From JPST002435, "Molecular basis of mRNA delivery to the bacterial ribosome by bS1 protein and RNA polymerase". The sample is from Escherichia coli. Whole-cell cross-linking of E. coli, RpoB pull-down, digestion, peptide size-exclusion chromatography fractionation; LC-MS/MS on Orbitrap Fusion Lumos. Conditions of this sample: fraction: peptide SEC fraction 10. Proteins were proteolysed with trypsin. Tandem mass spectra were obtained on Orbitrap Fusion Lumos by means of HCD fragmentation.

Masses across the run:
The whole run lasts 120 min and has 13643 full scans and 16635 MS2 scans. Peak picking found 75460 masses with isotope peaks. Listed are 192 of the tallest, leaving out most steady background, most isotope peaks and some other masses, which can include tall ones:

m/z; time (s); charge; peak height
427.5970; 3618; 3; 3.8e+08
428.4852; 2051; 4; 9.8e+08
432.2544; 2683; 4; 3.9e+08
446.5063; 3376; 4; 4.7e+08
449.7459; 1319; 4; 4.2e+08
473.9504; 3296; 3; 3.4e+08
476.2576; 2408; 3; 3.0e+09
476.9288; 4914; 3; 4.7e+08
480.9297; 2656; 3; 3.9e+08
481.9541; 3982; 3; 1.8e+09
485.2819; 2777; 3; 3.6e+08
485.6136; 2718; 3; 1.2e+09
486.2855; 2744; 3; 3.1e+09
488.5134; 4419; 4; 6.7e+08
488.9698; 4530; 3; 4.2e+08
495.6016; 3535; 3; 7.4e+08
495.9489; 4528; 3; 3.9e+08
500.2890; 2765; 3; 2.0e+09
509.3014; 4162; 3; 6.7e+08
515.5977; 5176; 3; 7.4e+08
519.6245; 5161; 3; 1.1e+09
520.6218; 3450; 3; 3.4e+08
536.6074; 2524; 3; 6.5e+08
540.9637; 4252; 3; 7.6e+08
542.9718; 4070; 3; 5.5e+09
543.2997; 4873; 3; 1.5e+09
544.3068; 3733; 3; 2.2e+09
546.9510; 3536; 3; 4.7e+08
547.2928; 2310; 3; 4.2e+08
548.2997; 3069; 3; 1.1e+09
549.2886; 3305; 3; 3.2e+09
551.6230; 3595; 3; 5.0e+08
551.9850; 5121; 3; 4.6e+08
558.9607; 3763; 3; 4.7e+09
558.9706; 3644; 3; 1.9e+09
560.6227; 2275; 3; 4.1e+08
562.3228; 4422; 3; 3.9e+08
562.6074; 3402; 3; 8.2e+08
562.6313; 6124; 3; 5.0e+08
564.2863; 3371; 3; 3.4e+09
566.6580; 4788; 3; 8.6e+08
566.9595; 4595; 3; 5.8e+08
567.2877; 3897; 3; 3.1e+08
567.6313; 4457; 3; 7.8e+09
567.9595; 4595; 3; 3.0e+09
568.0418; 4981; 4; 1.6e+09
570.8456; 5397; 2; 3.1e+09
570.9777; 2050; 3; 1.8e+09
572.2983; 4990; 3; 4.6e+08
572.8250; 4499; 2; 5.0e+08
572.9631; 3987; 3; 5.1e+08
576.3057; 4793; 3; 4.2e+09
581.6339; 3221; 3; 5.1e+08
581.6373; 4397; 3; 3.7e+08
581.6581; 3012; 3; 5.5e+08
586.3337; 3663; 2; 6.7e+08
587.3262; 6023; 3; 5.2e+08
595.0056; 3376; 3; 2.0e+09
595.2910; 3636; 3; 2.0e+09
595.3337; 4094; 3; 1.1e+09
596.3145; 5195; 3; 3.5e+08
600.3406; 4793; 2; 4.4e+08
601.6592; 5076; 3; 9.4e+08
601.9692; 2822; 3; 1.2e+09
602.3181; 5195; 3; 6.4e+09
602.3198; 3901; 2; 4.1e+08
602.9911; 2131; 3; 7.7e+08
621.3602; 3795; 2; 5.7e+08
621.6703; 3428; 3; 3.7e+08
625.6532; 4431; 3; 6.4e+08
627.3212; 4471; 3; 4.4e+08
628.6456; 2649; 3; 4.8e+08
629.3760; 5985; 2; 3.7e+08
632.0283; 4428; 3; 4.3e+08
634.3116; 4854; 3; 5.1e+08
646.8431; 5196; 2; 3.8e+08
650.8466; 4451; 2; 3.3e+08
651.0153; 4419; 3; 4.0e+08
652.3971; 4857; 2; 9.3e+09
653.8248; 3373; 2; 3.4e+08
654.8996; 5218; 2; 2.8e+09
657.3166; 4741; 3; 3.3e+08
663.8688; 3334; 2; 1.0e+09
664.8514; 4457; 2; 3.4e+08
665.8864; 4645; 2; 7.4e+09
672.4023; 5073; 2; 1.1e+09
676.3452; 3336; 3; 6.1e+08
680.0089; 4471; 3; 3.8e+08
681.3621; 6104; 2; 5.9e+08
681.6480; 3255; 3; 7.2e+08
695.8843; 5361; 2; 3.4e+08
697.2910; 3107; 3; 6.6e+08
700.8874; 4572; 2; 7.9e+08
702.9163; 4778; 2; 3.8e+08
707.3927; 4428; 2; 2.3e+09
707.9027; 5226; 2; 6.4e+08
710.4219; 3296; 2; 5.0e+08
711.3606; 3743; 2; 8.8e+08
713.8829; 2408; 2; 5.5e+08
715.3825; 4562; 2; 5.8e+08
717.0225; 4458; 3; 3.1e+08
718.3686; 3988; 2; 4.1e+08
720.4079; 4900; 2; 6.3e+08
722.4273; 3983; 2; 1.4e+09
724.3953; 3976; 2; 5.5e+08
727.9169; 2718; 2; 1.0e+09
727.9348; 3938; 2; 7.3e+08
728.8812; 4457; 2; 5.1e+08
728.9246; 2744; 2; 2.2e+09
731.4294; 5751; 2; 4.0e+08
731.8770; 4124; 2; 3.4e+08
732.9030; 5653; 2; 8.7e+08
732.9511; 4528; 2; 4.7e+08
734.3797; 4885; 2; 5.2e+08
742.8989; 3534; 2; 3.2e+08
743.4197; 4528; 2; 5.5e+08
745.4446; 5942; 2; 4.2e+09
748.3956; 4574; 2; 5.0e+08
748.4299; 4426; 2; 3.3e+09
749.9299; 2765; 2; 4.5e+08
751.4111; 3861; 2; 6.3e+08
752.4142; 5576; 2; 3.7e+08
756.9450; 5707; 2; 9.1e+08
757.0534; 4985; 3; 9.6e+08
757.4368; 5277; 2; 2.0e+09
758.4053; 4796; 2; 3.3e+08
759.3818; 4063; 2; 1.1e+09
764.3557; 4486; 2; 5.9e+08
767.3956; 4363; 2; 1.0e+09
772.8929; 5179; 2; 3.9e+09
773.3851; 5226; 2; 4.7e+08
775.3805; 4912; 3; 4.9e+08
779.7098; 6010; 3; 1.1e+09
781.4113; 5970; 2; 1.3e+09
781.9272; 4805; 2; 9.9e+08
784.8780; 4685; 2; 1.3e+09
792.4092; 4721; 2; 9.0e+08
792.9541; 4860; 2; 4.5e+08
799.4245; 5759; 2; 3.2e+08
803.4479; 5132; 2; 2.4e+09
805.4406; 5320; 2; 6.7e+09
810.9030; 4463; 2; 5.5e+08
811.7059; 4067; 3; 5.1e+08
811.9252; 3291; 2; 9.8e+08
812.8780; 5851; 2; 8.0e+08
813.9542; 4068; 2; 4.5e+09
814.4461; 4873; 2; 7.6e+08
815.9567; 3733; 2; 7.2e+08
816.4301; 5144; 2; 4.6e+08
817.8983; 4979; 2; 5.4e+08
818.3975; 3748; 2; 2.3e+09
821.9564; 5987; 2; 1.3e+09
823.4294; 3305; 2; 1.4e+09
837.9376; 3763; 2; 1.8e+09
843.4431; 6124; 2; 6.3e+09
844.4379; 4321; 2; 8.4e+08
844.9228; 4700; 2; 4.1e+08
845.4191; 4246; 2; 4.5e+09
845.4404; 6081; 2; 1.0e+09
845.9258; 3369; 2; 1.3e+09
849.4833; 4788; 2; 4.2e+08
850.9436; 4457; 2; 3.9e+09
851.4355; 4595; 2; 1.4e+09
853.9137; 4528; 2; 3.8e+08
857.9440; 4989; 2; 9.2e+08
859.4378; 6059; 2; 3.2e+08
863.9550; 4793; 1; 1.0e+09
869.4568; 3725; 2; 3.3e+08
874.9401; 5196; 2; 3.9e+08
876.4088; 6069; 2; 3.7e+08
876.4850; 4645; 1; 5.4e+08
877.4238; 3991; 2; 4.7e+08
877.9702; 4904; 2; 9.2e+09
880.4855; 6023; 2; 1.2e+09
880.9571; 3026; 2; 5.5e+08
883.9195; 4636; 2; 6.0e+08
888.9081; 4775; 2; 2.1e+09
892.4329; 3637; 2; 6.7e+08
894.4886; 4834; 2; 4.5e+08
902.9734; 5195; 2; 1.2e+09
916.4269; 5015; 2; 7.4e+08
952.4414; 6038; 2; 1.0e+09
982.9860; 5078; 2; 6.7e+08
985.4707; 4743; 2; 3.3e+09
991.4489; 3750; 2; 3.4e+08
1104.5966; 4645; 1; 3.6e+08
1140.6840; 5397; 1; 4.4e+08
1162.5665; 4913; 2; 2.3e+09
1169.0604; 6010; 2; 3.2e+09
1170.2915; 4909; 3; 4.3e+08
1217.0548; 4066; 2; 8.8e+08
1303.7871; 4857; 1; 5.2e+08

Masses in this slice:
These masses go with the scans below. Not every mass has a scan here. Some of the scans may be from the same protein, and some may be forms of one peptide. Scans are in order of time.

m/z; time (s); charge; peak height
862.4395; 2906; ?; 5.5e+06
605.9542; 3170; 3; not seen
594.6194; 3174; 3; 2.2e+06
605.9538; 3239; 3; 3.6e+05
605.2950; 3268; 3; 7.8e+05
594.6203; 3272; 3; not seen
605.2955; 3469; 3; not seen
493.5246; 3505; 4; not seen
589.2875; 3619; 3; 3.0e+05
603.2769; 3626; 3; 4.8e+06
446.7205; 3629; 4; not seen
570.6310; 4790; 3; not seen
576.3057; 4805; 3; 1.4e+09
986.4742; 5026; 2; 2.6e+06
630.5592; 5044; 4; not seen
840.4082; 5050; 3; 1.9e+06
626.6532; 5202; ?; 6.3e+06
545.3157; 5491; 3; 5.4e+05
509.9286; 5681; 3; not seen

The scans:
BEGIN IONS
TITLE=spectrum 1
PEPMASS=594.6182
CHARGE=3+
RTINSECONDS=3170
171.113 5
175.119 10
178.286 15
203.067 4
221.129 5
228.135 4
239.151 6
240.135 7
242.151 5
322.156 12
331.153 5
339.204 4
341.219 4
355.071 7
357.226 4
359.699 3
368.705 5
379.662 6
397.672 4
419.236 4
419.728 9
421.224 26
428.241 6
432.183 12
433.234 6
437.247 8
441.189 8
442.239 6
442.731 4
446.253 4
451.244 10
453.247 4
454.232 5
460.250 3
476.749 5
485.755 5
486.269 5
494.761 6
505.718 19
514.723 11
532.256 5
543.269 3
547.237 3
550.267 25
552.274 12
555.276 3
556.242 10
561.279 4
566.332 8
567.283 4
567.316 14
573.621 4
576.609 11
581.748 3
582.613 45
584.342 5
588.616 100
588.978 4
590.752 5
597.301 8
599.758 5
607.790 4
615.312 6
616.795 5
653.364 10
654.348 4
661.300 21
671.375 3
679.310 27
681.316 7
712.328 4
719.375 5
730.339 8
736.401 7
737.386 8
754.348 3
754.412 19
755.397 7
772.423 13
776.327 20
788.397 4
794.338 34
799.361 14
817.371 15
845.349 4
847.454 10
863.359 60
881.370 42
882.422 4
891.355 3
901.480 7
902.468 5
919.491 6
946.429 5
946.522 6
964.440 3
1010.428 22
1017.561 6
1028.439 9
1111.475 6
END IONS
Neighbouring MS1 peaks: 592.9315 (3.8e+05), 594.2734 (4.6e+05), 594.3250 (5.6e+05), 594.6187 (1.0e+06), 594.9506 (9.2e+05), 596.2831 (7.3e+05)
Peak annotations: y(1) = 175.119; y(2) = 322.156; y(3) = 421.224; y(4) = 550.267; y(5) = 679.310; y(6) = 794.338; y(6)²⁺ = 397.672; y(7) = 863.359; y(7)²⁺ = 432.183; y(8) = 1010.428; y(8)²⁺ = 505.718; y(9) = 1111.475; y(9)²⁺ = 556.242; y(10)²⁺ = 599.758; b(5) = 584.342; b(6) = 671.375; b(7) = 772.423; b(8) = 919.491; b(8)²⁺ = 460.250; b(9)²⁺ = 494.761; b(10)²⁺ = 552.274; b(11)²⁺ = 616.795; b(12)²⁺ = 681.316; y(3)-CH4SO = 357.226; y(4)-CH4SO = 486.269; y(4)-H2O = 532.256; y(5)-CH4SO = 615.312; y(5)-H2O = 661.300; y(5)-H2O²⁺ = 331.153; y(6)-CH4SO = 730.339; y(6)-H2O = 776.327; y(7)-CH4SO = 799.361; y(7)-H2O = 845.349; y(8)-CH4SO = 946.429; y(9)-H2O²⁺ = 547.237; y(10)-H2O²⁺ = 590.752; y(13)-H2O²⁺ = 754.348; b(2)-H2O = 239.151; b(2)-NH3 = 240.135; b(3)-NH3 = 339.204; b(4)-H2O = 453.247; b(4)-NH3 = 454.232; b(5)-H2O = 566.332; b(5)-NH3 = 567.316; b(6)-H2O = 653.364; b(6)-NH3 = 654.348; b(7)-H2O = 754.412; b(7)-NH3 = 755.397; b(8)-H2O = 901.480; b(8)-NH3 = 902.468; b(8)-H2O²⁺ = 451.244; b(9)-H2O²⁺ = 485.755; b(10)-H2O²⁺ = 543.269; b(11)-H2O²⁺ = 607.790; prec-H2O³⁺ = 588.616
ID: QKVDLSTFS(-h2o)DEEVM(ox)R
Estimated probability: 0.85

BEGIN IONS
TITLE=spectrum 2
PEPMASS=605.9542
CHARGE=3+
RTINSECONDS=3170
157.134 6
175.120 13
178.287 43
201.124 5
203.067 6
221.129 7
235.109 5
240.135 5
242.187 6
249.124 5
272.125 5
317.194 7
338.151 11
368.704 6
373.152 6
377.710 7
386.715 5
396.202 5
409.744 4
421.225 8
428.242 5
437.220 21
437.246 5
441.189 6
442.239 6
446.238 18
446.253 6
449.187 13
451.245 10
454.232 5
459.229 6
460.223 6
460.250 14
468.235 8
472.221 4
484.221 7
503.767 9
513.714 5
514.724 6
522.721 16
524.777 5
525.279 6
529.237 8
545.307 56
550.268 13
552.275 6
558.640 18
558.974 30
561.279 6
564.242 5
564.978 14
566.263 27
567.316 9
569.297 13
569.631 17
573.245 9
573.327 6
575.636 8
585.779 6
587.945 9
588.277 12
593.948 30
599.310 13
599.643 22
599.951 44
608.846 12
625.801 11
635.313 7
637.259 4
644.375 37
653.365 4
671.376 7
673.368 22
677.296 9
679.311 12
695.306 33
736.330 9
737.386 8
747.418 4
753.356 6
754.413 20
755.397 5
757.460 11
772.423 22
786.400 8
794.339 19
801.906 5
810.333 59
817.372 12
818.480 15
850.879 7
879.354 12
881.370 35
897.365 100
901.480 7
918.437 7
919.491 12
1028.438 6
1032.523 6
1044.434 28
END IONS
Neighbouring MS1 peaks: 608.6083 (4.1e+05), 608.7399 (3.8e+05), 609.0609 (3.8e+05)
Relative to scan 1, the neutral mass is about 34.01 Da heavier. The peaks in common include that scan's b(6), b(7), b(8), b(8)²⁺ and y(1). Moved by the same mass, divided by the ion's charge: scan 1's y(7) to 897.365, y(7)²⁺ to 449.187, y(8) to 1044.434, y(8)²⁺ to 522.721, y(9)²⁺ to 573.245.
Peak annotations: y(1) = 175.120; y(2) = 338.151; y(3) = 437.220; y(4) = 566.263; y(5) = 695.306; y(6) = 810.333; y(7) = 897.365; y(7)²⁺ = 449.187; y(8) = 1044.434; y(8)²⁺ = 522.721; y(9)²⁺ = 573.245; b(6) = 671.376; b(7) = 772.423; b(7)²⁺ = 386.715; b(8) = 919.491; b(8)²⁺ = 460.250; b(9)²⁺ = 503.767; b(10)²⁺ = 561.279; b(11)²⁺ = 625.801; y(5)-H2O = 677.296; y(7)-H2O = 879.354; y(8)-H2O²⁺ = 513.714; y(9)-H2O²⁺ = 564.242; b(2)-NH3 = 240.135; b(4)-NH3 = 454.232; b(5)-NH3 = 567.316; b(6)-H2O = 653.365; b(7)-H2O = 754.413; b(7)-NH3 = 755.397; b(7)-H2O²⁺ = 377.710; b(8)-H2O = 901.480; b(8)-H2O²⁺ = 451.245; b(10)-H2O²⁺ = 552.275; prec-H2O³⁺ = 599.951; int LS = 201.124; int SD = 203.067; int TF-CO = 221.129; int FS = 235.109; int TF = 249.124
ID: QKVDLSTFSDEEVM(diox)R
Estimated probability: 0.90

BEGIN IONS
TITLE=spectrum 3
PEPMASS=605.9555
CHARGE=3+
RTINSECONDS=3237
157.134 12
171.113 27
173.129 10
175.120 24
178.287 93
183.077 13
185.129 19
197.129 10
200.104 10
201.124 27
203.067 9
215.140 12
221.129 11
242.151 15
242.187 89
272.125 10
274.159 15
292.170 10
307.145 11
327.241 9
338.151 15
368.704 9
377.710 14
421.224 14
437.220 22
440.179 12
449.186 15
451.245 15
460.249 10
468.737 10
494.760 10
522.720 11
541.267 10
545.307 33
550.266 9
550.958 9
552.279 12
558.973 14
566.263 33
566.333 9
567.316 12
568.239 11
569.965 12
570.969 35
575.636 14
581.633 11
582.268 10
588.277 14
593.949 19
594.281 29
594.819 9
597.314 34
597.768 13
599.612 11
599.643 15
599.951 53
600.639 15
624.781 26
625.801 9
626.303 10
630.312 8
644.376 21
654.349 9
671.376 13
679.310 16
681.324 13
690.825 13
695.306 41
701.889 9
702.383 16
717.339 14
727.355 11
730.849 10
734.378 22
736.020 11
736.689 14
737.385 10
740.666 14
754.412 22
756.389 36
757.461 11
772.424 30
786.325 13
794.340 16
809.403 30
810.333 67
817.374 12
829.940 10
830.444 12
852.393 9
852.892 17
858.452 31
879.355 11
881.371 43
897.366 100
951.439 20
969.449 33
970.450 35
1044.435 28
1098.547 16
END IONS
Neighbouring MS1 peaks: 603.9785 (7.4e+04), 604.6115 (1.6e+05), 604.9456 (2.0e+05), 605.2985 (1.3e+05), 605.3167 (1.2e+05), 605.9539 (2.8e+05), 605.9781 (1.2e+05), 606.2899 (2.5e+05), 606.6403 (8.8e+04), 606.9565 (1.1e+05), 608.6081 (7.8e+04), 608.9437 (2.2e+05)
The same precursor as scan 2. Shared peaks include that scan's y(3), y(4), y(5), y(6), y(7), y(7)²⁺, y(8) and y(8)²⁺.
Peak annotations: y(1) = 175.120; y(2) = 338.151; y(3) = 437.220; y(4) = 566.263; y(5) = 695.306; y(6) = 810.333; y(7) = 897.366; y(7)²⁺ = 449.186; y(8) = 1044.435; y(8)²⁺ = 522.720; b(6) = 671.376; b(7) = 772.424; b(8)²⁺ = 460.249; b(11)²⁺ = 625.801; y(7)-H2O = 879.355; y(7)-H2O²⁺ = 440.179; b(5)-H2O = 566.333; b(5)-NH3 = 567.316; b(6)-NH3 = 654.349; b(7)-H2O = 754.412; b(7)-H2O²⁺ = 377.710; b(8)-H2O²⁺ = 451.245; b(9)-H2O²⁺ = 494.760; b(10)-H2O²⁺ = 552.279; b(12)-H2O²⁺ = 681.324; b(13)-H2O²⁺ = 730.849; prec-H2O³⁺ = 599.951; b(11)²⁺+i = 626.303
ID: QKVDLSTFSDEEVM(diox)R
Estimated probability: 0.90

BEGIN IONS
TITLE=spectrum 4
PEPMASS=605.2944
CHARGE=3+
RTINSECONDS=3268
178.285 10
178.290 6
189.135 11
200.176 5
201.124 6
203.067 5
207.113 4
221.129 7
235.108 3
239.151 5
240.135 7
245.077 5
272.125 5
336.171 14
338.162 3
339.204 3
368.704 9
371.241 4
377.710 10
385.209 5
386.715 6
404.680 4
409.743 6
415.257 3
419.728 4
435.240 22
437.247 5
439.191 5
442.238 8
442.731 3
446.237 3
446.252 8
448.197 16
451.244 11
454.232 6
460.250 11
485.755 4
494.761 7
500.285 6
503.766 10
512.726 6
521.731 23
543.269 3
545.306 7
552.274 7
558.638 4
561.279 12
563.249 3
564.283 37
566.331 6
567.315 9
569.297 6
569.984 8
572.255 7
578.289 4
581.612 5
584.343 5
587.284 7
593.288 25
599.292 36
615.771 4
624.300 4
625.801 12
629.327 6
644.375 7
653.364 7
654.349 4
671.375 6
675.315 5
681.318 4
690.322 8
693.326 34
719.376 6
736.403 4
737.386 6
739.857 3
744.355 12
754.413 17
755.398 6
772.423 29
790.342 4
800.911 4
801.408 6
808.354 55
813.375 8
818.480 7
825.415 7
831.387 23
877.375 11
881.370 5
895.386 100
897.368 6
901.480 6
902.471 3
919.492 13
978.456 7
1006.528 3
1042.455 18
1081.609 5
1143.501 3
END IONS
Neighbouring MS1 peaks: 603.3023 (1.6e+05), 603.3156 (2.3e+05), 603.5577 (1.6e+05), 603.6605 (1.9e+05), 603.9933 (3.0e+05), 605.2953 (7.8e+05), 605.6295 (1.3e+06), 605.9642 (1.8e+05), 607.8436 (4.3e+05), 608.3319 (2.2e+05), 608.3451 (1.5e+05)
Against scan 1, this peptide measures about 32.03 Da heavier. The peaks in common include that scan's b(5), b(6), b(7), b(8) and b(8)²⁺. Shifted by that mass, divided by the ion's charge: scan 1's y(7) to 895.386, y(7)²⁺ to 448.197, y(8) to 1042.455, y(8)²⁺ to 521.731, y(9) to 1143.501.
Peak annotations: y(1) = 189.135; y(2) = 336.171; y(3) = 435.240; y(4) = 564.283; y(5) = 693.326; y(6) = 808.354; y(6)²⁺ = 404.680; y(7) = 895.386; y(7)²⁺ = 448.197; y(8) = 1042.455; y(8)²⁺ = 521.731; y(9) = 1143.501; y(9)²⁺ = 572.255; y(10)²⁺ = 615.771; b(5) = 584.343; b(6) = 671.375; b(7) = 772.423; b(7)²⁺ = 386.715; b(8) = 919.492; b(8)²⁺ = 460.250; b(9) = 1006.528; b(9)²⁺ = 503.766; b(10)²⁺ = 561.279; b(11)²⁺ = 625.801; b(12)²⁺ = 690.322; b(13)²⁺ = 739.857; b(14)²⁺ = 813.375; y(3)-CH4SO = 371.241; y(4)-CH4SO = 500.285; y(5)-CH4SO = 629.327; y(5)-H2O = 675.315; y(5)-H2O²⁺ = 338.162; y(6)-CH4SO = 744.355; y(6)-H2O = 790.342; y(7)-CH4SO = 831.387; y(7)-H2O = 877.375; y(7)-H2O²⁺ = 439.191; y(8)-CH4SO = 978.456; y(8)-H2O²⁺ = 512.726; y(9)-H2O²⁺ = 563.249; b(2)-H2O = 239.151; b(2)-NH3 = 240.135; b(3)-NH3 = 339.204; b(4)-NH3 = 454.232; b(5)-H2O = 566.331; b(5)-NH3 = 567.315; b(6)-H2O = 653.364; b(6)-NH3 = 654.349; b(7)-H2O = 754.413; b(7)-NH3 = 755.398; b(7)-H2O²⁺ = 377.710; b(8)-H2O = 901.480; b(8)-NH3 = 902.471; b(8)-H2O²⁺ = 451.244; b(9)-H2O²⁺ = 494.761; b(10)-H2O²⁺ = 552.274; b(12)-H2O²⁺ = 681.318; prec-H2O³⁺ = 599.292; int LS = 201.124; int SD = 203.067; int FS-CO = 207.113; int FS = 235.108; int DE = 245.077
ID: QKVDLSTFSDEEVM(ox)R(me)
Estimated probability: 0.90

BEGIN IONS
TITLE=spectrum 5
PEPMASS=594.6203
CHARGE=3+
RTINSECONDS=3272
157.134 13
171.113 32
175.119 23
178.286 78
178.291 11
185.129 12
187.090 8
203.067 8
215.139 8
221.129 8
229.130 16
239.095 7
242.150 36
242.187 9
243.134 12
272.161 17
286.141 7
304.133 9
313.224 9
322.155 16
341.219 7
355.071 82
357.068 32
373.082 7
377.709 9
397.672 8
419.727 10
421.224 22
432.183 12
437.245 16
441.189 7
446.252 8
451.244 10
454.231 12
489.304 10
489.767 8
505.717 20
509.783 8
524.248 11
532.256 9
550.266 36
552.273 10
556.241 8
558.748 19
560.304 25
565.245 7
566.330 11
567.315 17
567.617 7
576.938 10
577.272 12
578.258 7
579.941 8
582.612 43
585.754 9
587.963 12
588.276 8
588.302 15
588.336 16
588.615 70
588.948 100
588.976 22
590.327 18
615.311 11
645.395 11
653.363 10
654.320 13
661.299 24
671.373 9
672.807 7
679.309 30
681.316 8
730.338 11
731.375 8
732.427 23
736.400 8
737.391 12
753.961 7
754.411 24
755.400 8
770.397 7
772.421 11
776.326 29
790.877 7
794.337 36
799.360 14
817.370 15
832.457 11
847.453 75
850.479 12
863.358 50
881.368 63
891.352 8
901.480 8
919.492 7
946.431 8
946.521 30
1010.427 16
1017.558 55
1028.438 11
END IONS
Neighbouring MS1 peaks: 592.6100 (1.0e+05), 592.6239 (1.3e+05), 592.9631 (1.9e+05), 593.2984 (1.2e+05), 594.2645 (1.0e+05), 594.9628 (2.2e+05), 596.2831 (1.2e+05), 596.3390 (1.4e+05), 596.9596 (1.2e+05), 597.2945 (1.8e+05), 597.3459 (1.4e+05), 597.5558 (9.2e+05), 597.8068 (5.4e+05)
Peak annotations: y(1) = 175.119; y(2) = 322.155; y(3) = 421.224; y(4) = 550.266; y(5) = 679.309; y(6) = 794.337; y(6)²⁺ = 397.672; y(7) = 881.368; y(7)²⁺ = 441.189; y(8) = 1028.438; y(9)²⁺ = 556.241; b(6) = 671.373; b(7) = 754.411; b(7)²⁺ = 377.709; b(8) = 901.480; b(8)²⁺ = 451.244; b(10)²⁺ = 552.273; b(12)²⁺ = 681.316; y(4)-H2O = 532.256; y(5)-CH4SO = 615.311; y(5)-H2O = 661.299; y(6)-CH4SO = 730.338; y(6)-H2O = 776.326; y(7)-CH4SO = 817.370; y(7)-H2O = 863.358; y(7)-H2O²⁺ = 432.183; y(8)-H2O = 1010.427; y(8)-H2O²⁺ = 505.717; b(4)-NH3 = 454.231; b(5)-H2O = 566.330; b(5)-NH3 = 567.315; b(6)-H2O = 653.363; b(7)-H2O = 736.400; b(7)-NH3 = 737.391; b(12)-NH3²⁺ = 672.807; prec-H2O³⁺ = 588.615; prec-NH3³⁺ = 588.948; int SD = 203.067
ID: QKVDLST(-h2o)FSDEEVM(ox)R
Estimated probability: 0.50
Other contenders: QKVDLSTFS(-h2o)DEEVM(ox)R (prob. 0.35)

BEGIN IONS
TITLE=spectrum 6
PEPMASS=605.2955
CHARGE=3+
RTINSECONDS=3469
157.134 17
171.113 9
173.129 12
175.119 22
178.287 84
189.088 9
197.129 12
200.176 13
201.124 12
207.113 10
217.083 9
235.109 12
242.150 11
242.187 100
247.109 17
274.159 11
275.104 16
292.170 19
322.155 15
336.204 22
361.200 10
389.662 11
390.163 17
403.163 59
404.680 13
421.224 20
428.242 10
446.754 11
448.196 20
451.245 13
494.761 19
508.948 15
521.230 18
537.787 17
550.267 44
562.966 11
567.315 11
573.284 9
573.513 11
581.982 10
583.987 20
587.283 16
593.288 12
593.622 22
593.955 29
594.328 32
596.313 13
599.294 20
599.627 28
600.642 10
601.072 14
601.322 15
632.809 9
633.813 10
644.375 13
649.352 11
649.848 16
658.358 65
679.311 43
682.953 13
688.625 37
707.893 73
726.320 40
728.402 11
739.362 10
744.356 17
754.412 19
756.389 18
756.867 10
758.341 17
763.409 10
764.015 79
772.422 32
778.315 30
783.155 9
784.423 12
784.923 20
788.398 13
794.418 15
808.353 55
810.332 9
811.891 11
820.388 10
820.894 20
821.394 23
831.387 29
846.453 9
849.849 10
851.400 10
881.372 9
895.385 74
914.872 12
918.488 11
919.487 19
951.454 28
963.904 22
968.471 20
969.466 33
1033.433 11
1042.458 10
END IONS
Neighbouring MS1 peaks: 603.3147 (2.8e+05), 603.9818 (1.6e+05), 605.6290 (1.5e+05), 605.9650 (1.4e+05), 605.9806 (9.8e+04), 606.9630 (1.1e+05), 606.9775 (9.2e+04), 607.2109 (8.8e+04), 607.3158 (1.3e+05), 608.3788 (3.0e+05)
Peak annotations: -
ID: not identified

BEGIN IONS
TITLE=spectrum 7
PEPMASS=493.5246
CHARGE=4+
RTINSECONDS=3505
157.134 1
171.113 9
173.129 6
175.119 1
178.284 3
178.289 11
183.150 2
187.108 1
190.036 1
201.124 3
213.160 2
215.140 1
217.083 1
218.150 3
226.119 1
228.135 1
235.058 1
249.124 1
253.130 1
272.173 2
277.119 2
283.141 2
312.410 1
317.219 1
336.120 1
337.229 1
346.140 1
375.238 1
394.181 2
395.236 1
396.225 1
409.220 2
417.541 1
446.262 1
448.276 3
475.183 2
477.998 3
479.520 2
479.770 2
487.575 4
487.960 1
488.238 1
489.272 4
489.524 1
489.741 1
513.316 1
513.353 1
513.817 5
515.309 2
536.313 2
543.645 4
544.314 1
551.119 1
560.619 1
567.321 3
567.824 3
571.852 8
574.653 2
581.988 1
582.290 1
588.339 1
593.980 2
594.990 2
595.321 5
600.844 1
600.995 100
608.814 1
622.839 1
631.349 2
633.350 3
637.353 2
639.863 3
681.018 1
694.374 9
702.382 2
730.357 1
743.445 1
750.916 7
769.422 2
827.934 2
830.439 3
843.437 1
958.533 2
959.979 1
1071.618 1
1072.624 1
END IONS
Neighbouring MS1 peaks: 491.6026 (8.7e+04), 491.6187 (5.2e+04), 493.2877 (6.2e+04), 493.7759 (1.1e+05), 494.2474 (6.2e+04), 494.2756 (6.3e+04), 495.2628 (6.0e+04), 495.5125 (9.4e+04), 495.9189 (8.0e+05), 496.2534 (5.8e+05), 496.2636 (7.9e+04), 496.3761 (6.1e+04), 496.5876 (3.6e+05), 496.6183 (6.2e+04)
Peak annotations: y(2) = 218.150; y(3) = 317.219; y(4) = 446.262; y(6) = 702.382; y(7) = 830.439; y(8) = 958.533; y(8)²⁺ = 479.770; y(9) = 1071.618; y(9)²⁺ = 536.313; y(11)²⁺ = 637.353; y(12)²⁺ = 694.374; y(13)²⁺ = 750.916; y(14)³⁺ = 543.645; y(15)³⁺ = 581.988; y(16)³⁺ = 600.995; b(2) = 171.113; b(3) = 228.135; b(8) = 769.422; b(15)²⁺ = 827.934; y(2)-NH3 = 201.124; b(6)-NH3 = 567.321; prec-NH3⁴⁺ = 489.272; prec-NH3⁴⁺+i = 489.524
ID: GIGDKINAMLKQQQEVAK
Estimated probability: 0.99

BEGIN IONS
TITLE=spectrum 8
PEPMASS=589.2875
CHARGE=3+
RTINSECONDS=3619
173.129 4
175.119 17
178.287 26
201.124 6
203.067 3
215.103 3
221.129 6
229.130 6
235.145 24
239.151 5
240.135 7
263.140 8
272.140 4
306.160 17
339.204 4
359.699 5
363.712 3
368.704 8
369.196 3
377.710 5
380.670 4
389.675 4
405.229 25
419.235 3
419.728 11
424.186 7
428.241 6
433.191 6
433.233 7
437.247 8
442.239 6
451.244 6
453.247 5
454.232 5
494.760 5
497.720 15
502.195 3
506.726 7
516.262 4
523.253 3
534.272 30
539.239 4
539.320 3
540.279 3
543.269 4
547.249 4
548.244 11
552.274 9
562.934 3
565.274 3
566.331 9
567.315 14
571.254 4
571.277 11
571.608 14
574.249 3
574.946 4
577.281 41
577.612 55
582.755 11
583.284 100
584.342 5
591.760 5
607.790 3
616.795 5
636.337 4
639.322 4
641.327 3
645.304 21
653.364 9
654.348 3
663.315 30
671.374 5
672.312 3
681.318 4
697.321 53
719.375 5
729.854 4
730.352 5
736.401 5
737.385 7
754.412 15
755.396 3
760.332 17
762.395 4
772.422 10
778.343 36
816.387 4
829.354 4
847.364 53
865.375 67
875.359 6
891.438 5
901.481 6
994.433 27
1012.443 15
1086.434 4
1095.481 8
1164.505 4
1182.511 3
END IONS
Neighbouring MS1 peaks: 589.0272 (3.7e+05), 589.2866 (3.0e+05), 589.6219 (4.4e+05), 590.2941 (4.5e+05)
Relative to scan 1, the neutral mass is about 15.99 Da lighter. The peaks in common include scan 1's b(5), b(6), b(9)²⁺, b(10)²⁺, b(11)²⁺, b(12)²⁺ and y(1). Shifted by that mass: scan 1's y(2) to 306.160, y(3) to 405.229, y(4) to 534.272, y(5) to 663.315, y(6) to 778.343.
Peak annotations: y(1) = 175.119; y(2) = 306.160; y(3) = 405.229; y(4) = 534.272; y(5) = 663.315; y(6) = 778.343; y(6)²⁺ = 389.675; y(7) = 865.375; y(7)²⁺ = 433.191; y(8) = 1012.443; y(8)²⁺ = 506.726; y(9) = 1095.481; y(9)²⁺ = 548.244; y(10) = 1182.511; y(10)²⁺ = 591.760; b(5) = 584.342; b(6) = 671.374; b(7) = 754.412; b(7)²⁺ = 377.710; b(8) = 901.481; b(8)²⁺ = 451.244; b(9)²⁺ = 494.760; b(10)²⁺ = 552.274; b(11)²⁺ = 616.795; b(12)²⁺ = 681.318; y(4)-H2O = 516.262; y(5)-H2O = 645.304; y(6)-H2O = 760.332; y(6)-H2O²⁺ = 380.670; y(7)-H2O = 847.364; y(7)-H2O²⁺ = 424.186; y(8)-H2O = 994.433; y(8)-H2O²⁺ = 497.720; y(9)-H2O²⁺ = 539.239; y(10)-H2O = 1164.505; y(10)-H2O²⁺ = 582.755; b(2)-H2O = 239.151; b(2)-NH3 = 240.135; b(3)-NH3 = 339.204; b(4)-H2O = 453.247; b(4)-NH3 = 454.232; b(5)-H2O = 566.331; b(5)-NH3 = 567.315; b(6)-H2O = 653.364; b(6)-NH3 = 654.348; b(7)-H2O = 736.401; b(7)-NH3 = 737.385; b(7)-H2O²⁺ = 368.704; b(7)-NH3²⁺ = 369.196; b(8)-H2O²⁺ = 442.239; b(10)-H2O²⁺ = 543.269; b(11)-H2O²⁺ = 607.790; b(12)-H2O²⁺ = 672.312; prec-H2O³⁺ = 583.284; int LS-CO = 173.129; int LS = 201.124; int SD = 203.067; int VD = 215.103
ID: QKVDLST(-h2o)FSDEEVMR
Estimated probability: 0.85

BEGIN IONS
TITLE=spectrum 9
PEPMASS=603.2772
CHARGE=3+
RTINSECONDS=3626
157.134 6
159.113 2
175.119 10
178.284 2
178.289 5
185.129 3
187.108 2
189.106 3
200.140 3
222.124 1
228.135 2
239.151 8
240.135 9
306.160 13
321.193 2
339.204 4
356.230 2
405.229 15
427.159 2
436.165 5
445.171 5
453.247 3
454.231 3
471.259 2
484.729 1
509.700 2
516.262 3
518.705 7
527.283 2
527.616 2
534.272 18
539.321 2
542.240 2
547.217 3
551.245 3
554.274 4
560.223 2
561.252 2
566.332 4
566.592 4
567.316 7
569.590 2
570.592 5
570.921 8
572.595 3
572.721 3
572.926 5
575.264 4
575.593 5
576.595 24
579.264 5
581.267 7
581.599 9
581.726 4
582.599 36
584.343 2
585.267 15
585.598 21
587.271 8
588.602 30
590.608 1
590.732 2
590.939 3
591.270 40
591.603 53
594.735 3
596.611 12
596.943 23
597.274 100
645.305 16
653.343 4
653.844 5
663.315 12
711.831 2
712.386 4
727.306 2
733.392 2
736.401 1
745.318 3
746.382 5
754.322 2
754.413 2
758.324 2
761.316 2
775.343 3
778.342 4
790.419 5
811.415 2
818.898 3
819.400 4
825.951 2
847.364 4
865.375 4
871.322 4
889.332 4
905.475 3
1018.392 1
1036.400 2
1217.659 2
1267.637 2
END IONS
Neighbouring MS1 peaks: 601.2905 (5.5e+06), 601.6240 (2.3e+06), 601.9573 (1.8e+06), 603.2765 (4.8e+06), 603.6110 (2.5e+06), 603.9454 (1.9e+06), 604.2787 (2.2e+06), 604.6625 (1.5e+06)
Compared with scan 2, the neutral mass is about 8.03 Da lighter. Shared peaks include that scan's y(1). Shifted by that mass, divided by the ion's charge: that scan's y(7) to 889.332, y(7)²⁺ to 445.171, y(8) to 1036.400, y(8)²⁺ to 518.705.
Peak annotations: y(1) = 175.119; y(2) = 306.160; y(3) = 405.229; y(4) = 534.272; y(5) = 663.315; y(7) = 889.332; y(7)²⁺ = 445.171; y(8) = 1036.400; y(8)²⁺ = 518.705; b(3) = 356.230; b(4) = 471.259; b(5) = 584.343; y(4)-H2O = 516.262; y(5)-H2O = 645.305; y(7)-H2O = 871.322; y(7)-H2O²⁺ = 436.165; y(8)-H2O = 1018.392; y(8)-H2O²⁺ = 509.700; y(9)-H2O²⁺ = 560.223; b(2)-H2O = 239.151; b(2)-NH3 = 240.135; b(3)-NH3 = 339.204; b(4)-H2O = 453.247; b(4)-NH3 = 454.231; b(5)-H2O = 566.332; b(5)-NH3 = 567.316; b(7)-H2O = 754.413; prec-H2O³⁺ = 597.274
ID: QKVDLSTFSDEEVMR + an aluminium ion in place of three protons (+23.958 Da) (site open)
Estimated probability: 0.90

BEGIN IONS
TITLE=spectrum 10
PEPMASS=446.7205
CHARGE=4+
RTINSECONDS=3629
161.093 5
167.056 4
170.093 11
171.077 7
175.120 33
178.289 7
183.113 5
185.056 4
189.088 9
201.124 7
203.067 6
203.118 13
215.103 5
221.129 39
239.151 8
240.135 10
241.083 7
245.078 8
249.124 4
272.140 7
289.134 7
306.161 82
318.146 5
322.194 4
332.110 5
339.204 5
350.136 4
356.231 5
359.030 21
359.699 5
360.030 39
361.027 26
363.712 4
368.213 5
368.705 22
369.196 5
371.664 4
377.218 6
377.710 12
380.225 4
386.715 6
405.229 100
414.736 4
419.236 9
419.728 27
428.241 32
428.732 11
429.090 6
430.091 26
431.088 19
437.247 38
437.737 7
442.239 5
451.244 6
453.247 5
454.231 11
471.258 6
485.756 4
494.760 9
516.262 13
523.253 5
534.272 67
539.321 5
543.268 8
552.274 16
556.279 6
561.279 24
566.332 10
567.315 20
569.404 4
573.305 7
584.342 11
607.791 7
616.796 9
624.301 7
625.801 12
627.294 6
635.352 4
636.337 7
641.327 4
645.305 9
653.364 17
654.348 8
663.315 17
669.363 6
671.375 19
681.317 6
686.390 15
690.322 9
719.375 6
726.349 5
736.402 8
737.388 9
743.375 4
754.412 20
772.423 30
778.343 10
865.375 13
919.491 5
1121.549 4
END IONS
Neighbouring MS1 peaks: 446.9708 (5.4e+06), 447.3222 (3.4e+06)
Relative to scan 8, this peptide measures about 18.01 Da heavier. Shared peaks include that scan's b(6), y(1), y(2), y(3), y(4), y(5), y(6) and y(7). Moved by the same mass, divided by the ion's charge: scan 8's b(7) to 772.423, b(7)²⁺ to 386.715, b(8) to 919.491, b(10)²⁺ to 561.279, b(11)²⁺ to 625.801.
Peak annotations: y(1) = 175.120; y(2) = 306.161; y(3) = 405.229; y(3)²⁺ = 203.118; y(4) = 534.272; y(5) = 663.315; y(6) = 778.343; y(7) = 865.375; b(3) = 356.231; b(4) = 471.258; b(5) = 584.342; b(6) = 671.375; b(7) = 772.423; b(7)²⁺ = 386.715; b(8) = 919.491; b(10) = 1121.549; b(10)²⁺ = 561.279; b(11)²⁺ = 625.801; b(12)²⁺ = 690.322; y(2)-NH3 = 289.134; y(4)-H2O = 516.262; y(5)-H2O = 645.305; b(2)-H2O = 239.151; b(2)-NH3 = 240.135; b(3)-NH3 = 339.204; b(4)-H2O = 453.247; b(4)-NH3 = 454.231; b(5)-H2O = 566.332; b(5)-NH3 = 567.315; b(6)-H2O = 653.364; b(6)-NH3 = 654.348; b(7)-H2O = 754.412; b(7)-H2O²⁺ = 377.710; b(8)-H2O²⁺ = 451.244; b(9)-H2O²⁺ = 494.760; b(10)-H2O²⁺ = 552.274; b(11)-H2O²⁺ = 616.796; b(12)-H2O²⁺ = 681.317; int ST-CO = 161.093; int ST-H2O = 171.077; int LS-H2O = 183.113; int SD-H2O = 185.056; int ST = 189.088; int LS = 201.124; int SD = 203.067; int VD = 215.103; int TF-CO = 221.129; int DE = 245.078; int TF = 249.124; int SDE = 332.110; int FSD = 350.136
ID: QKVDLSTFSDEEVMR
Estimated probability: 0.99

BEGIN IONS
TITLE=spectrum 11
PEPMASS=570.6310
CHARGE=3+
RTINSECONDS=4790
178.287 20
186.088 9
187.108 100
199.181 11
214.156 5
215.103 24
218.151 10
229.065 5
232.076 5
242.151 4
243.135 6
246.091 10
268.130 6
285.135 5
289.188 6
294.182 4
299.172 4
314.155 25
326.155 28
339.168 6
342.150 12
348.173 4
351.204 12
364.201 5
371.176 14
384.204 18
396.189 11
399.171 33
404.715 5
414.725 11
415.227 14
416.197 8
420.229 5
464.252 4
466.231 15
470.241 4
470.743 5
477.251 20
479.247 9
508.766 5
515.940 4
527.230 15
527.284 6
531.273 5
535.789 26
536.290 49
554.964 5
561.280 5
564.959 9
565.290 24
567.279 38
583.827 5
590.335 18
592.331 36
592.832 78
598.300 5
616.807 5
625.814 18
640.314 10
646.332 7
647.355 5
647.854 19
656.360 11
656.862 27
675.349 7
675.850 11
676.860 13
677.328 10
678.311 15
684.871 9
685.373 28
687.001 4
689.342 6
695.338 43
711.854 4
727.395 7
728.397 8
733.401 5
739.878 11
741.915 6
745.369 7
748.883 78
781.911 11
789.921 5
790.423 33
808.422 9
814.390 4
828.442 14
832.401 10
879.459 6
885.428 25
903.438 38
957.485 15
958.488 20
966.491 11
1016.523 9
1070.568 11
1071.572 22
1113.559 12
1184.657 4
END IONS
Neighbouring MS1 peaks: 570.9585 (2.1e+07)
Peak annotations: y(2) = 218.151; y(3) = 289.188; y(4) = 420.229; y(5) = 477.251; y(6) = 590.335; y(7) = 727.395; y(7)²⁺ = 364.201; y(8) = 828.442; y(8)²⁺ = 414.725; y(9) = 957.485; y(9)²⁺ = 479.247; y(10) = 1070.568; y(10)²⁺ = 535.789; y(11)²⁺ = 592.331; y(12)²⁺ = 656.360; y(13)²⁺ = 684.871; y(15)²⁺ = 789.921; b(2) = 229.065; b(3) = 342.150; b(4) = 399.171; b(5) = 527.230; b(6) = 640.314; y(9)-H2O²⁺ = 470.241; y(12)-H2O²⁺ = 647.355; y(12)-NH3²⁺ = 647.854; a(3) = 314.155; a(4) = 371.176; prec-NH3³⁺ = 564.959; int N(-nh3)IG = 268.130; int IGQ = 299.172; int N(-nh3)IGQ = 396.189
ID: MN(-nh3)IGQILETHLGMAAK
Estimated probability: 0.60

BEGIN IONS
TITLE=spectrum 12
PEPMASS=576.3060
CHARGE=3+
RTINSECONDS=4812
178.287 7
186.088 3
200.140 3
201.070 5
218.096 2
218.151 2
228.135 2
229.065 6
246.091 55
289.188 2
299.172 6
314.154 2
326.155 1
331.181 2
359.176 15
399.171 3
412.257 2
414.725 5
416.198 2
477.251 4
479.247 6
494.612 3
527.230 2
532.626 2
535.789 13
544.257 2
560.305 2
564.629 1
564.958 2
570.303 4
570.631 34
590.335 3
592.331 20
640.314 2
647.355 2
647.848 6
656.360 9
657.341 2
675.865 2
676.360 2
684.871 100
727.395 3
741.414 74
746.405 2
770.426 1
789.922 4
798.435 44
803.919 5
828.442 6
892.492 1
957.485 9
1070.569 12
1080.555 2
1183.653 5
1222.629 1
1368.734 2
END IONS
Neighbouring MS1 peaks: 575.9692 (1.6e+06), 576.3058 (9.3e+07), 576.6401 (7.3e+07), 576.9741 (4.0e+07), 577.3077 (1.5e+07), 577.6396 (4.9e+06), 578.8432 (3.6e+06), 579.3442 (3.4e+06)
Peak annotations: y(2) = 218.151; y(3) = 289.188; y(5) = 477.251; y(6) = 590.335; y(7) = 727.395; y(8) = 828.442; y(8)²⁺ = 414.725; y(9) = 957.485; y(9)²⁺ = 479.247; y(10) = 1070.569; y(10)²⁺ = 535.789; y(11) = 1183.653; y(11)²⁺ = 592.331; y(12)²⁺ = 656.360; y(13) = 1368.734; y(13)²⁺ = 684.871; y(14)²⁺ = 741.414; y(14)³⁺ = 494.612; y(15)²⁺ = 798.435; y(15)³⁺ = 532.626; b(2) = 246.091; b(3) = 359.176; b(4) = 416.198; b(5) = 544.257; b(6) = 657.341; b(7) = 770.426; y(2)-H2O = 200.140; y(12)-H2O²⁺ = 647.355; y(12)-NH3²⁺ = 647.848; y(13)-H2O²⁺ = 675.865; y(13)-NH3²⁺ = 676.360; y(15)-NH3²⁺ = 789.922; b(2)-NH3 = 229.065; b(4)-NH3 = 399.171; b(5)-NH3 = 527.230; b(6)-NH3 = 640.314; a(2) = 218.096; a(3) = 331.181; prec-H2O³⁺ = 570.303; prec-NH3³⁺ = 570.631; int GQ = 186.088; int NI = 228.135; int IGQ = 299.172; int IGQI = 412.257
ID: MNIGQILETHLGMAAK
Estimated probability: 0.99

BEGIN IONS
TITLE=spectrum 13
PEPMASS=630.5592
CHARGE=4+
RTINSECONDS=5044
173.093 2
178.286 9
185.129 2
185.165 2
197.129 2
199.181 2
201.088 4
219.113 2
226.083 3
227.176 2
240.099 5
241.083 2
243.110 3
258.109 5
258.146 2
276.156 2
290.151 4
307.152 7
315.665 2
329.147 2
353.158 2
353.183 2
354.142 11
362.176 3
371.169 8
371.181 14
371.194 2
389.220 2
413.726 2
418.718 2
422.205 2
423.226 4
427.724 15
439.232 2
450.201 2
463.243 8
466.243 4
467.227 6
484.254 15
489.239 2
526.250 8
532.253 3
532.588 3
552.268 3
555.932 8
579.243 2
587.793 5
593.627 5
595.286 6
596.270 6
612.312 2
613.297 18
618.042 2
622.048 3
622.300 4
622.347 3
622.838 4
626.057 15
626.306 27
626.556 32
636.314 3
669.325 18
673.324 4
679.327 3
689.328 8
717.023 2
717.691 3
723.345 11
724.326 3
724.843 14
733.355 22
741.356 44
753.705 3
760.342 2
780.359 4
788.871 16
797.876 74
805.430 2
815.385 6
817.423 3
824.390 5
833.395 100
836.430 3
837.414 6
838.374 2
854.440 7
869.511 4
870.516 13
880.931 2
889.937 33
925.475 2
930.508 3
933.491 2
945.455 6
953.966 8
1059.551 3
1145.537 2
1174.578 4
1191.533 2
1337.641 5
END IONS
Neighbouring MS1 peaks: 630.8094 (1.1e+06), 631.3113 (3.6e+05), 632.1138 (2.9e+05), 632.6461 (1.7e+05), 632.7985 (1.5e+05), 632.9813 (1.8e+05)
Peak annotations: y(2) = 276.156; y(3) = 423.226; y(4) = 552.268; y(5) = 689.328; y(6) = 817.423; y(7) = 930.508; y(8) = 1059.551; y(9) = 1174.578; y(9)²⁺ = 587.793; y(10) = 1337.641; y(10)²⁺ = 669.325; y(11)²⁺ = 733.355; y(11)³⁺ = 489.239; y(12)²⁺ = 797.876; y(12)³⁺ = 532.253; y(13)²⁺ = 833.395; y(13)³⁺ = 555.932; y(14)²⁺ = 889.937; y(14)³⁺ = 593.627; y(15)²⁺ = 953.966; y(15)³⁺ = 636.314; y(16)³⁺ = 679.327; y(17)³⁺ = 717.023; b(2) = 243.110; b(3) = 371.169; b(4) = 484.254; b(5) = 613.297; b(6) = 741.356; b(7) = 854.440; b(8) = 925.475; y(2)-H2O = 258.146; y(11)-NH3²⁺ = 724.843; y(12)-H2O²⁺ = 788.871; y(13)-H2O²⁺ = 824.390; y(14)-H2O²⁺ = 880.931; y(15)-NH3²⁺ = 945.455; b(2)-NH3 = 226.083; b(3)-H2O = 353.158; b(3)-NH3 = 354.142; b(4)-H2O = 466.243; b(4)-NH3 = 467.227; b(5)-H2O = 595.286; b(5)-NH3 = 596.270; b(6)-H2O = 723.345; b(6)-NH3 = 724.326; b(7)-H2O = 836.430; b(7)-NH3 = 837.414; prec-H2O⁴⁺ = 626.057; prec-NH3⁴⁺ = 626.306; int AE-CO = 173.093; int LA = 185.129; int AE = 201.088; int EQ-H2O = 240.099; int EQ = 258.109; int AEQ = 329.147; int QLE-H2O = 353.183; int QLE = 371.194; y(12)³⁺+i = 532.588; prec-NH3⁴⁺+i = 626.556
ID: QNQLEQLAEQYDELKHEFEK
Estimated probability: 0.99

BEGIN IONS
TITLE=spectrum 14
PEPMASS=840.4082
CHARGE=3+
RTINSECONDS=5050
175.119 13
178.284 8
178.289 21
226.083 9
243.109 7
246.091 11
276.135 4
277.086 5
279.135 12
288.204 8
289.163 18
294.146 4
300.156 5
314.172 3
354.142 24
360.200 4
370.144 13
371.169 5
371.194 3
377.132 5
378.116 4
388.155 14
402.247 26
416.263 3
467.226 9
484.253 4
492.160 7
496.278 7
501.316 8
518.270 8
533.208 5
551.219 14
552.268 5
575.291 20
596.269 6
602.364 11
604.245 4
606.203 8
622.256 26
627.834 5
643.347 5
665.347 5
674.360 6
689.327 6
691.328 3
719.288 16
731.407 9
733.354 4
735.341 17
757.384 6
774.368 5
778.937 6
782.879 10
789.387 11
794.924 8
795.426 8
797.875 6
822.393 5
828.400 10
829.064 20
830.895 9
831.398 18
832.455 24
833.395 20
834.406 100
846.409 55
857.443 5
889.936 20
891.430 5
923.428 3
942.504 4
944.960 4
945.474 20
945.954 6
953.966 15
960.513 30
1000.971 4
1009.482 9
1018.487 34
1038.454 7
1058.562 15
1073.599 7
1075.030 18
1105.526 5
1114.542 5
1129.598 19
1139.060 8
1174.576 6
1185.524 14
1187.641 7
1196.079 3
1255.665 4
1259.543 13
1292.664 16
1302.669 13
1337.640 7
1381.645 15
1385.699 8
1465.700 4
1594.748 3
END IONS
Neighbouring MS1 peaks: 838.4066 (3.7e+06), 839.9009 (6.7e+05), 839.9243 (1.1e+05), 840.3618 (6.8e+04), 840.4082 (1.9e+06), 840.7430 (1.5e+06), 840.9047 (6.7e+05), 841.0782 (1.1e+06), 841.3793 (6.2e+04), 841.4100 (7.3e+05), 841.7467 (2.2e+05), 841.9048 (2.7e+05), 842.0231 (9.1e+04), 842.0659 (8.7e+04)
Same neutral mass as scan 13, in a different charge state and at about the same time. Recurring here: scan 13's y(5), y(9), y(10), y(11)²⁺, y(12)²⁺, y(13)²⁺, y(14)²⁺ and y(15)²⁺.
Peak annotations: y(4) = 552.268; y(5) = 689.327; y(9) = 1174.576; y(10) = 1337.640; y(11) = 1465.700; y(11)²⁺ = 733.354; y(12) = 1594.748; y(12)²⁺ = 797.875; y(13)²⁺ = 833.395; y(14)²⁺ = 889.936; y(15)²⁺ = 953.966; y(16)²⁺ = 1018.487; y(17)²⁺ = 1075.030; y(18)²⁺ = 1139.060; y(19)²⁺ = 1196.079; b(2) = 243.109; b(3) = 371.169; b(4) = 484.253; y(15)-H2O²⁺ = 944.960; y(16)-H2O²⁺ = 1009.482; b(2)-NH3 = 226.083; b(3)-NH3 = 354.142; b(4)-NH3 = 467.226; b(5)-NH3 = 596.269; prec-H2O³⁺ = 834.406; int LAE = 314.172; int QLE = 371.194
ID: QNQLEQLAEQYDELKHEFEK
Estimated probability: 0.99

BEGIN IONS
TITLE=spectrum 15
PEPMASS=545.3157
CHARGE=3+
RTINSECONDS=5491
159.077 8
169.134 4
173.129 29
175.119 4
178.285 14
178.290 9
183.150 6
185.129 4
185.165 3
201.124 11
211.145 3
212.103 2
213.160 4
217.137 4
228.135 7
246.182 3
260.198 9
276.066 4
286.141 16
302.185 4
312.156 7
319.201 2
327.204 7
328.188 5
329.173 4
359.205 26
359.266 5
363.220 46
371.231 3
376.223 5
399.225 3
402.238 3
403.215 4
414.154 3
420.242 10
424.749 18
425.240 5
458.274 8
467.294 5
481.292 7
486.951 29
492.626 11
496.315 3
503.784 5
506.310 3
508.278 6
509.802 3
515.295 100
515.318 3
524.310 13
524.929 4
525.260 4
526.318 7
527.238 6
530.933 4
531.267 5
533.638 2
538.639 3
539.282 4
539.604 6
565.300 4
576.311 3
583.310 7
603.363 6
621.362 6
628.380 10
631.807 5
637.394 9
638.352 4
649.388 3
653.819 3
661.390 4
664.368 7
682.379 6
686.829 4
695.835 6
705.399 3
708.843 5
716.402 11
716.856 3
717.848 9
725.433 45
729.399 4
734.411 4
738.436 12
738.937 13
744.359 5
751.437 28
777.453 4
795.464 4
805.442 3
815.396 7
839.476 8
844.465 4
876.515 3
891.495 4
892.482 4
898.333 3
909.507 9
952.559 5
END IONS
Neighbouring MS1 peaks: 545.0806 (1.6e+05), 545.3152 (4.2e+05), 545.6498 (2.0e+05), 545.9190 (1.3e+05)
Peak annotations: y(1) = 175.119; y(3) = 359.205; y(4) = 458.274; y(5) = 515.295; y(6) = 628.380; y(7) = 725.433; y(7)²⁺ = 363.220; y(8) = 839.476; y(8)²⁺ = 420.242; y(9) = 952.559; y(10)²⁺ = 526.318; y(14)²⁺ = 738.436; y(14)³⁺ = 492.626; b(2) = 159.077; b(6) = 583.310; b(7) = 682.379; b(8) = 795.464; b(9) = 909.507; b(6)-H2O = 565.300; b(7)-H2O = 664.368; b(8)-H2O = 777.453; b(9)-H2O = 891.495; b(9)-NH3 = 892.482; a(3) = 228.135; int PL-CO = 183.150; int IV-CO = 185.165; int PL = 211.145; int NP = 212.103; int IV = 213.160; int PVD = 312.156; int VLN = 327.204; int VDI = 328.188; int PVDI = 425.240; int PVDIV = 524.310; int PVDIVL = 637.394; y(14)²⁺+i = 738.937
ID: GTPVDIVLNPLGVPSR
Estimated probability: 0.99

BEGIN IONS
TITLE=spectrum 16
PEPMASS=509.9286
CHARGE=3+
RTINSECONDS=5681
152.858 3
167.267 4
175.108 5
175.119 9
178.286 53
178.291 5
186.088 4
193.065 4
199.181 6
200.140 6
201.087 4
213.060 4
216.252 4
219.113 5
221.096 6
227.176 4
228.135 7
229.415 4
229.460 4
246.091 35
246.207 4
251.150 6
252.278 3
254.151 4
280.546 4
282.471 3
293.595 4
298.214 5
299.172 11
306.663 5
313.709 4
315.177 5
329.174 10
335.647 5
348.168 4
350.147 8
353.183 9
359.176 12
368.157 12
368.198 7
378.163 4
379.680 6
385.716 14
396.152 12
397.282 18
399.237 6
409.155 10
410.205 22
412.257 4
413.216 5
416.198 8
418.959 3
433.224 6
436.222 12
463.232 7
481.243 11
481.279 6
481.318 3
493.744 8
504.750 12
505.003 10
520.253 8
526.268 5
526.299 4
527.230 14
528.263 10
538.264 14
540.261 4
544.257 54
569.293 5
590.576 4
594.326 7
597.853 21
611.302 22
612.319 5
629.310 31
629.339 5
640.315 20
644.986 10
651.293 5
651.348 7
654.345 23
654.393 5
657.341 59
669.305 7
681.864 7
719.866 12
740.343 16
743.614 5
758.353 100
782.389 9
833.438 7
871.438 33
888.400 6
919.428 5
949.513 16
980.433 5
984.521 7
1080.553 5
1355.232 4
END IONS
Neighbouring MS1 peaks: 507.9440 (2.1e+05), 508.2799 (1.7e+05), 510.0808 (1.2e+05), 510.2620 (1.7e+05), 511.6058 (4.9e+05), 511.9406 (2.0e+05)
Relative to scan 12, the neutral mass is about 199.13 Da lighter. Shared peaks include scan 12's b(2), b(3), b(4), b(5) and b(6). Shifted by that mass, divided by the ion's charge: that scan's y(7) to 528.263 (y(5) here), y(8) to 629.310 (y(6) here), y(9) to 758.353 (y(7) here), y(9)²⁺ to 379.680 (y(7)²⁺ here), y(10) to 871.438 (y(8) here).
Peak annotations: y(2) = 221.096; y(5) = 528.263; y(6) = 629.310; y(7) = 758.353; y(7)²⁺ = 379.680; y(8) = 871.438; y(8)²⁺ = 436.222; y(9) = 984.521; b(2) = 246.091; b(3) = 359.176; b(4) = 416.198; b(5) = 544.257; b(6) = 657.341; b(10)²⁺ = 569.293; b(12)²⁺ = 654.345; b(13)²⁺ = 719.866; y(6)-H2O = 611.302; y(7)-H2O = 740.343; b(5)-NH3 = 527.230; b(6)-NH3 = 640.315; int GQ = 186.088; int IL-CO = 199.181; int NI-CO = 200.140; int IL = 227.176; int NI = 228.135; int HL = 251.150; int IGQ = 299.172; int ETH-H2O = 350.147; int ETH = 368.157; int IGQI = 412.257; int NIGQ = 413.216; int LETH = 481.243
ID: MNIGQILETHLGMA
Estimated probability: 0.99

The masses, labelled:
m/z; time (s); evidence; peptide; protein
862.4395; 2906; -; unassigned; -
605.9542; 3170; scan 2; QKVDLSTFSDEEVM(diox)R; rpoB
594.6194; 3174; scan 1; QKVDLSTFS(-h2o)DEEVM(ox)R; rpoB
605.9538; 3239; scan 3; QKVDLSTFSDEEVM(diox)R; rpoB
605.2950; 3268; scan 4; QKVDLSTFSDEEVM(ox)R(me); rpoB
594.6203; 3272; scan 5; QKVDLST(-h2o)FSDEEVM(ox)R (site uncertain); rpoB
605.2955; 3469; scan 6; unassigned; -
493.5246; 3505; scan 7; GIGDKINAMLKQQQEVAK; rpoB
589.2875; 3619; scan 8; QKVDLST(-h2o)FSDEEVMR; rpoB
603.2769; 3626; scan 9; QKVDLSTFSDEEVMR + an aluminium ion in place of three protons (+23.958 Da) (site open); rpoB
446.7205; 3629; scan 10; QKVDLSTFSDEEVMR; rpoB
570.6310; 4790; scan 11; MN(-nh3)IGQILETHLGMAAK (uncertain); rpoB, if the peptide is right
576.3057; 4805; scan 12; MNIGQILETHLGMAAK; rpoB
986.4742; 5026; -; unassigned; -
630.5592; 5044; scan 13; QNQLEQLAEQYDELKHEFEK; rpoB
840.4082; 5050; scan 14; QNQLEQLAEQYDELKHEFEK; rpoB
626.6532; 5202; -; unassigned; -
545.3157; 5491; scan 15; GTPVDIVLNPLGVPSR; rpoB
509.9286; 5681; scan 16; MNIGQILETHLGMA; rpoB

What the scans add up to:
- Scans 1, 2, 3, 4, 5, 7, 8, 9, 10, 12, 13, 14, 15 and 16: 6 peptides of DNA-directed RNA polymerase subunit beta (rpoB, P0A8V4). These scans cover residues 1008-1027, 1091-1140 and 1157-1171 of its 1342 residues. Scan 11 may belong here too.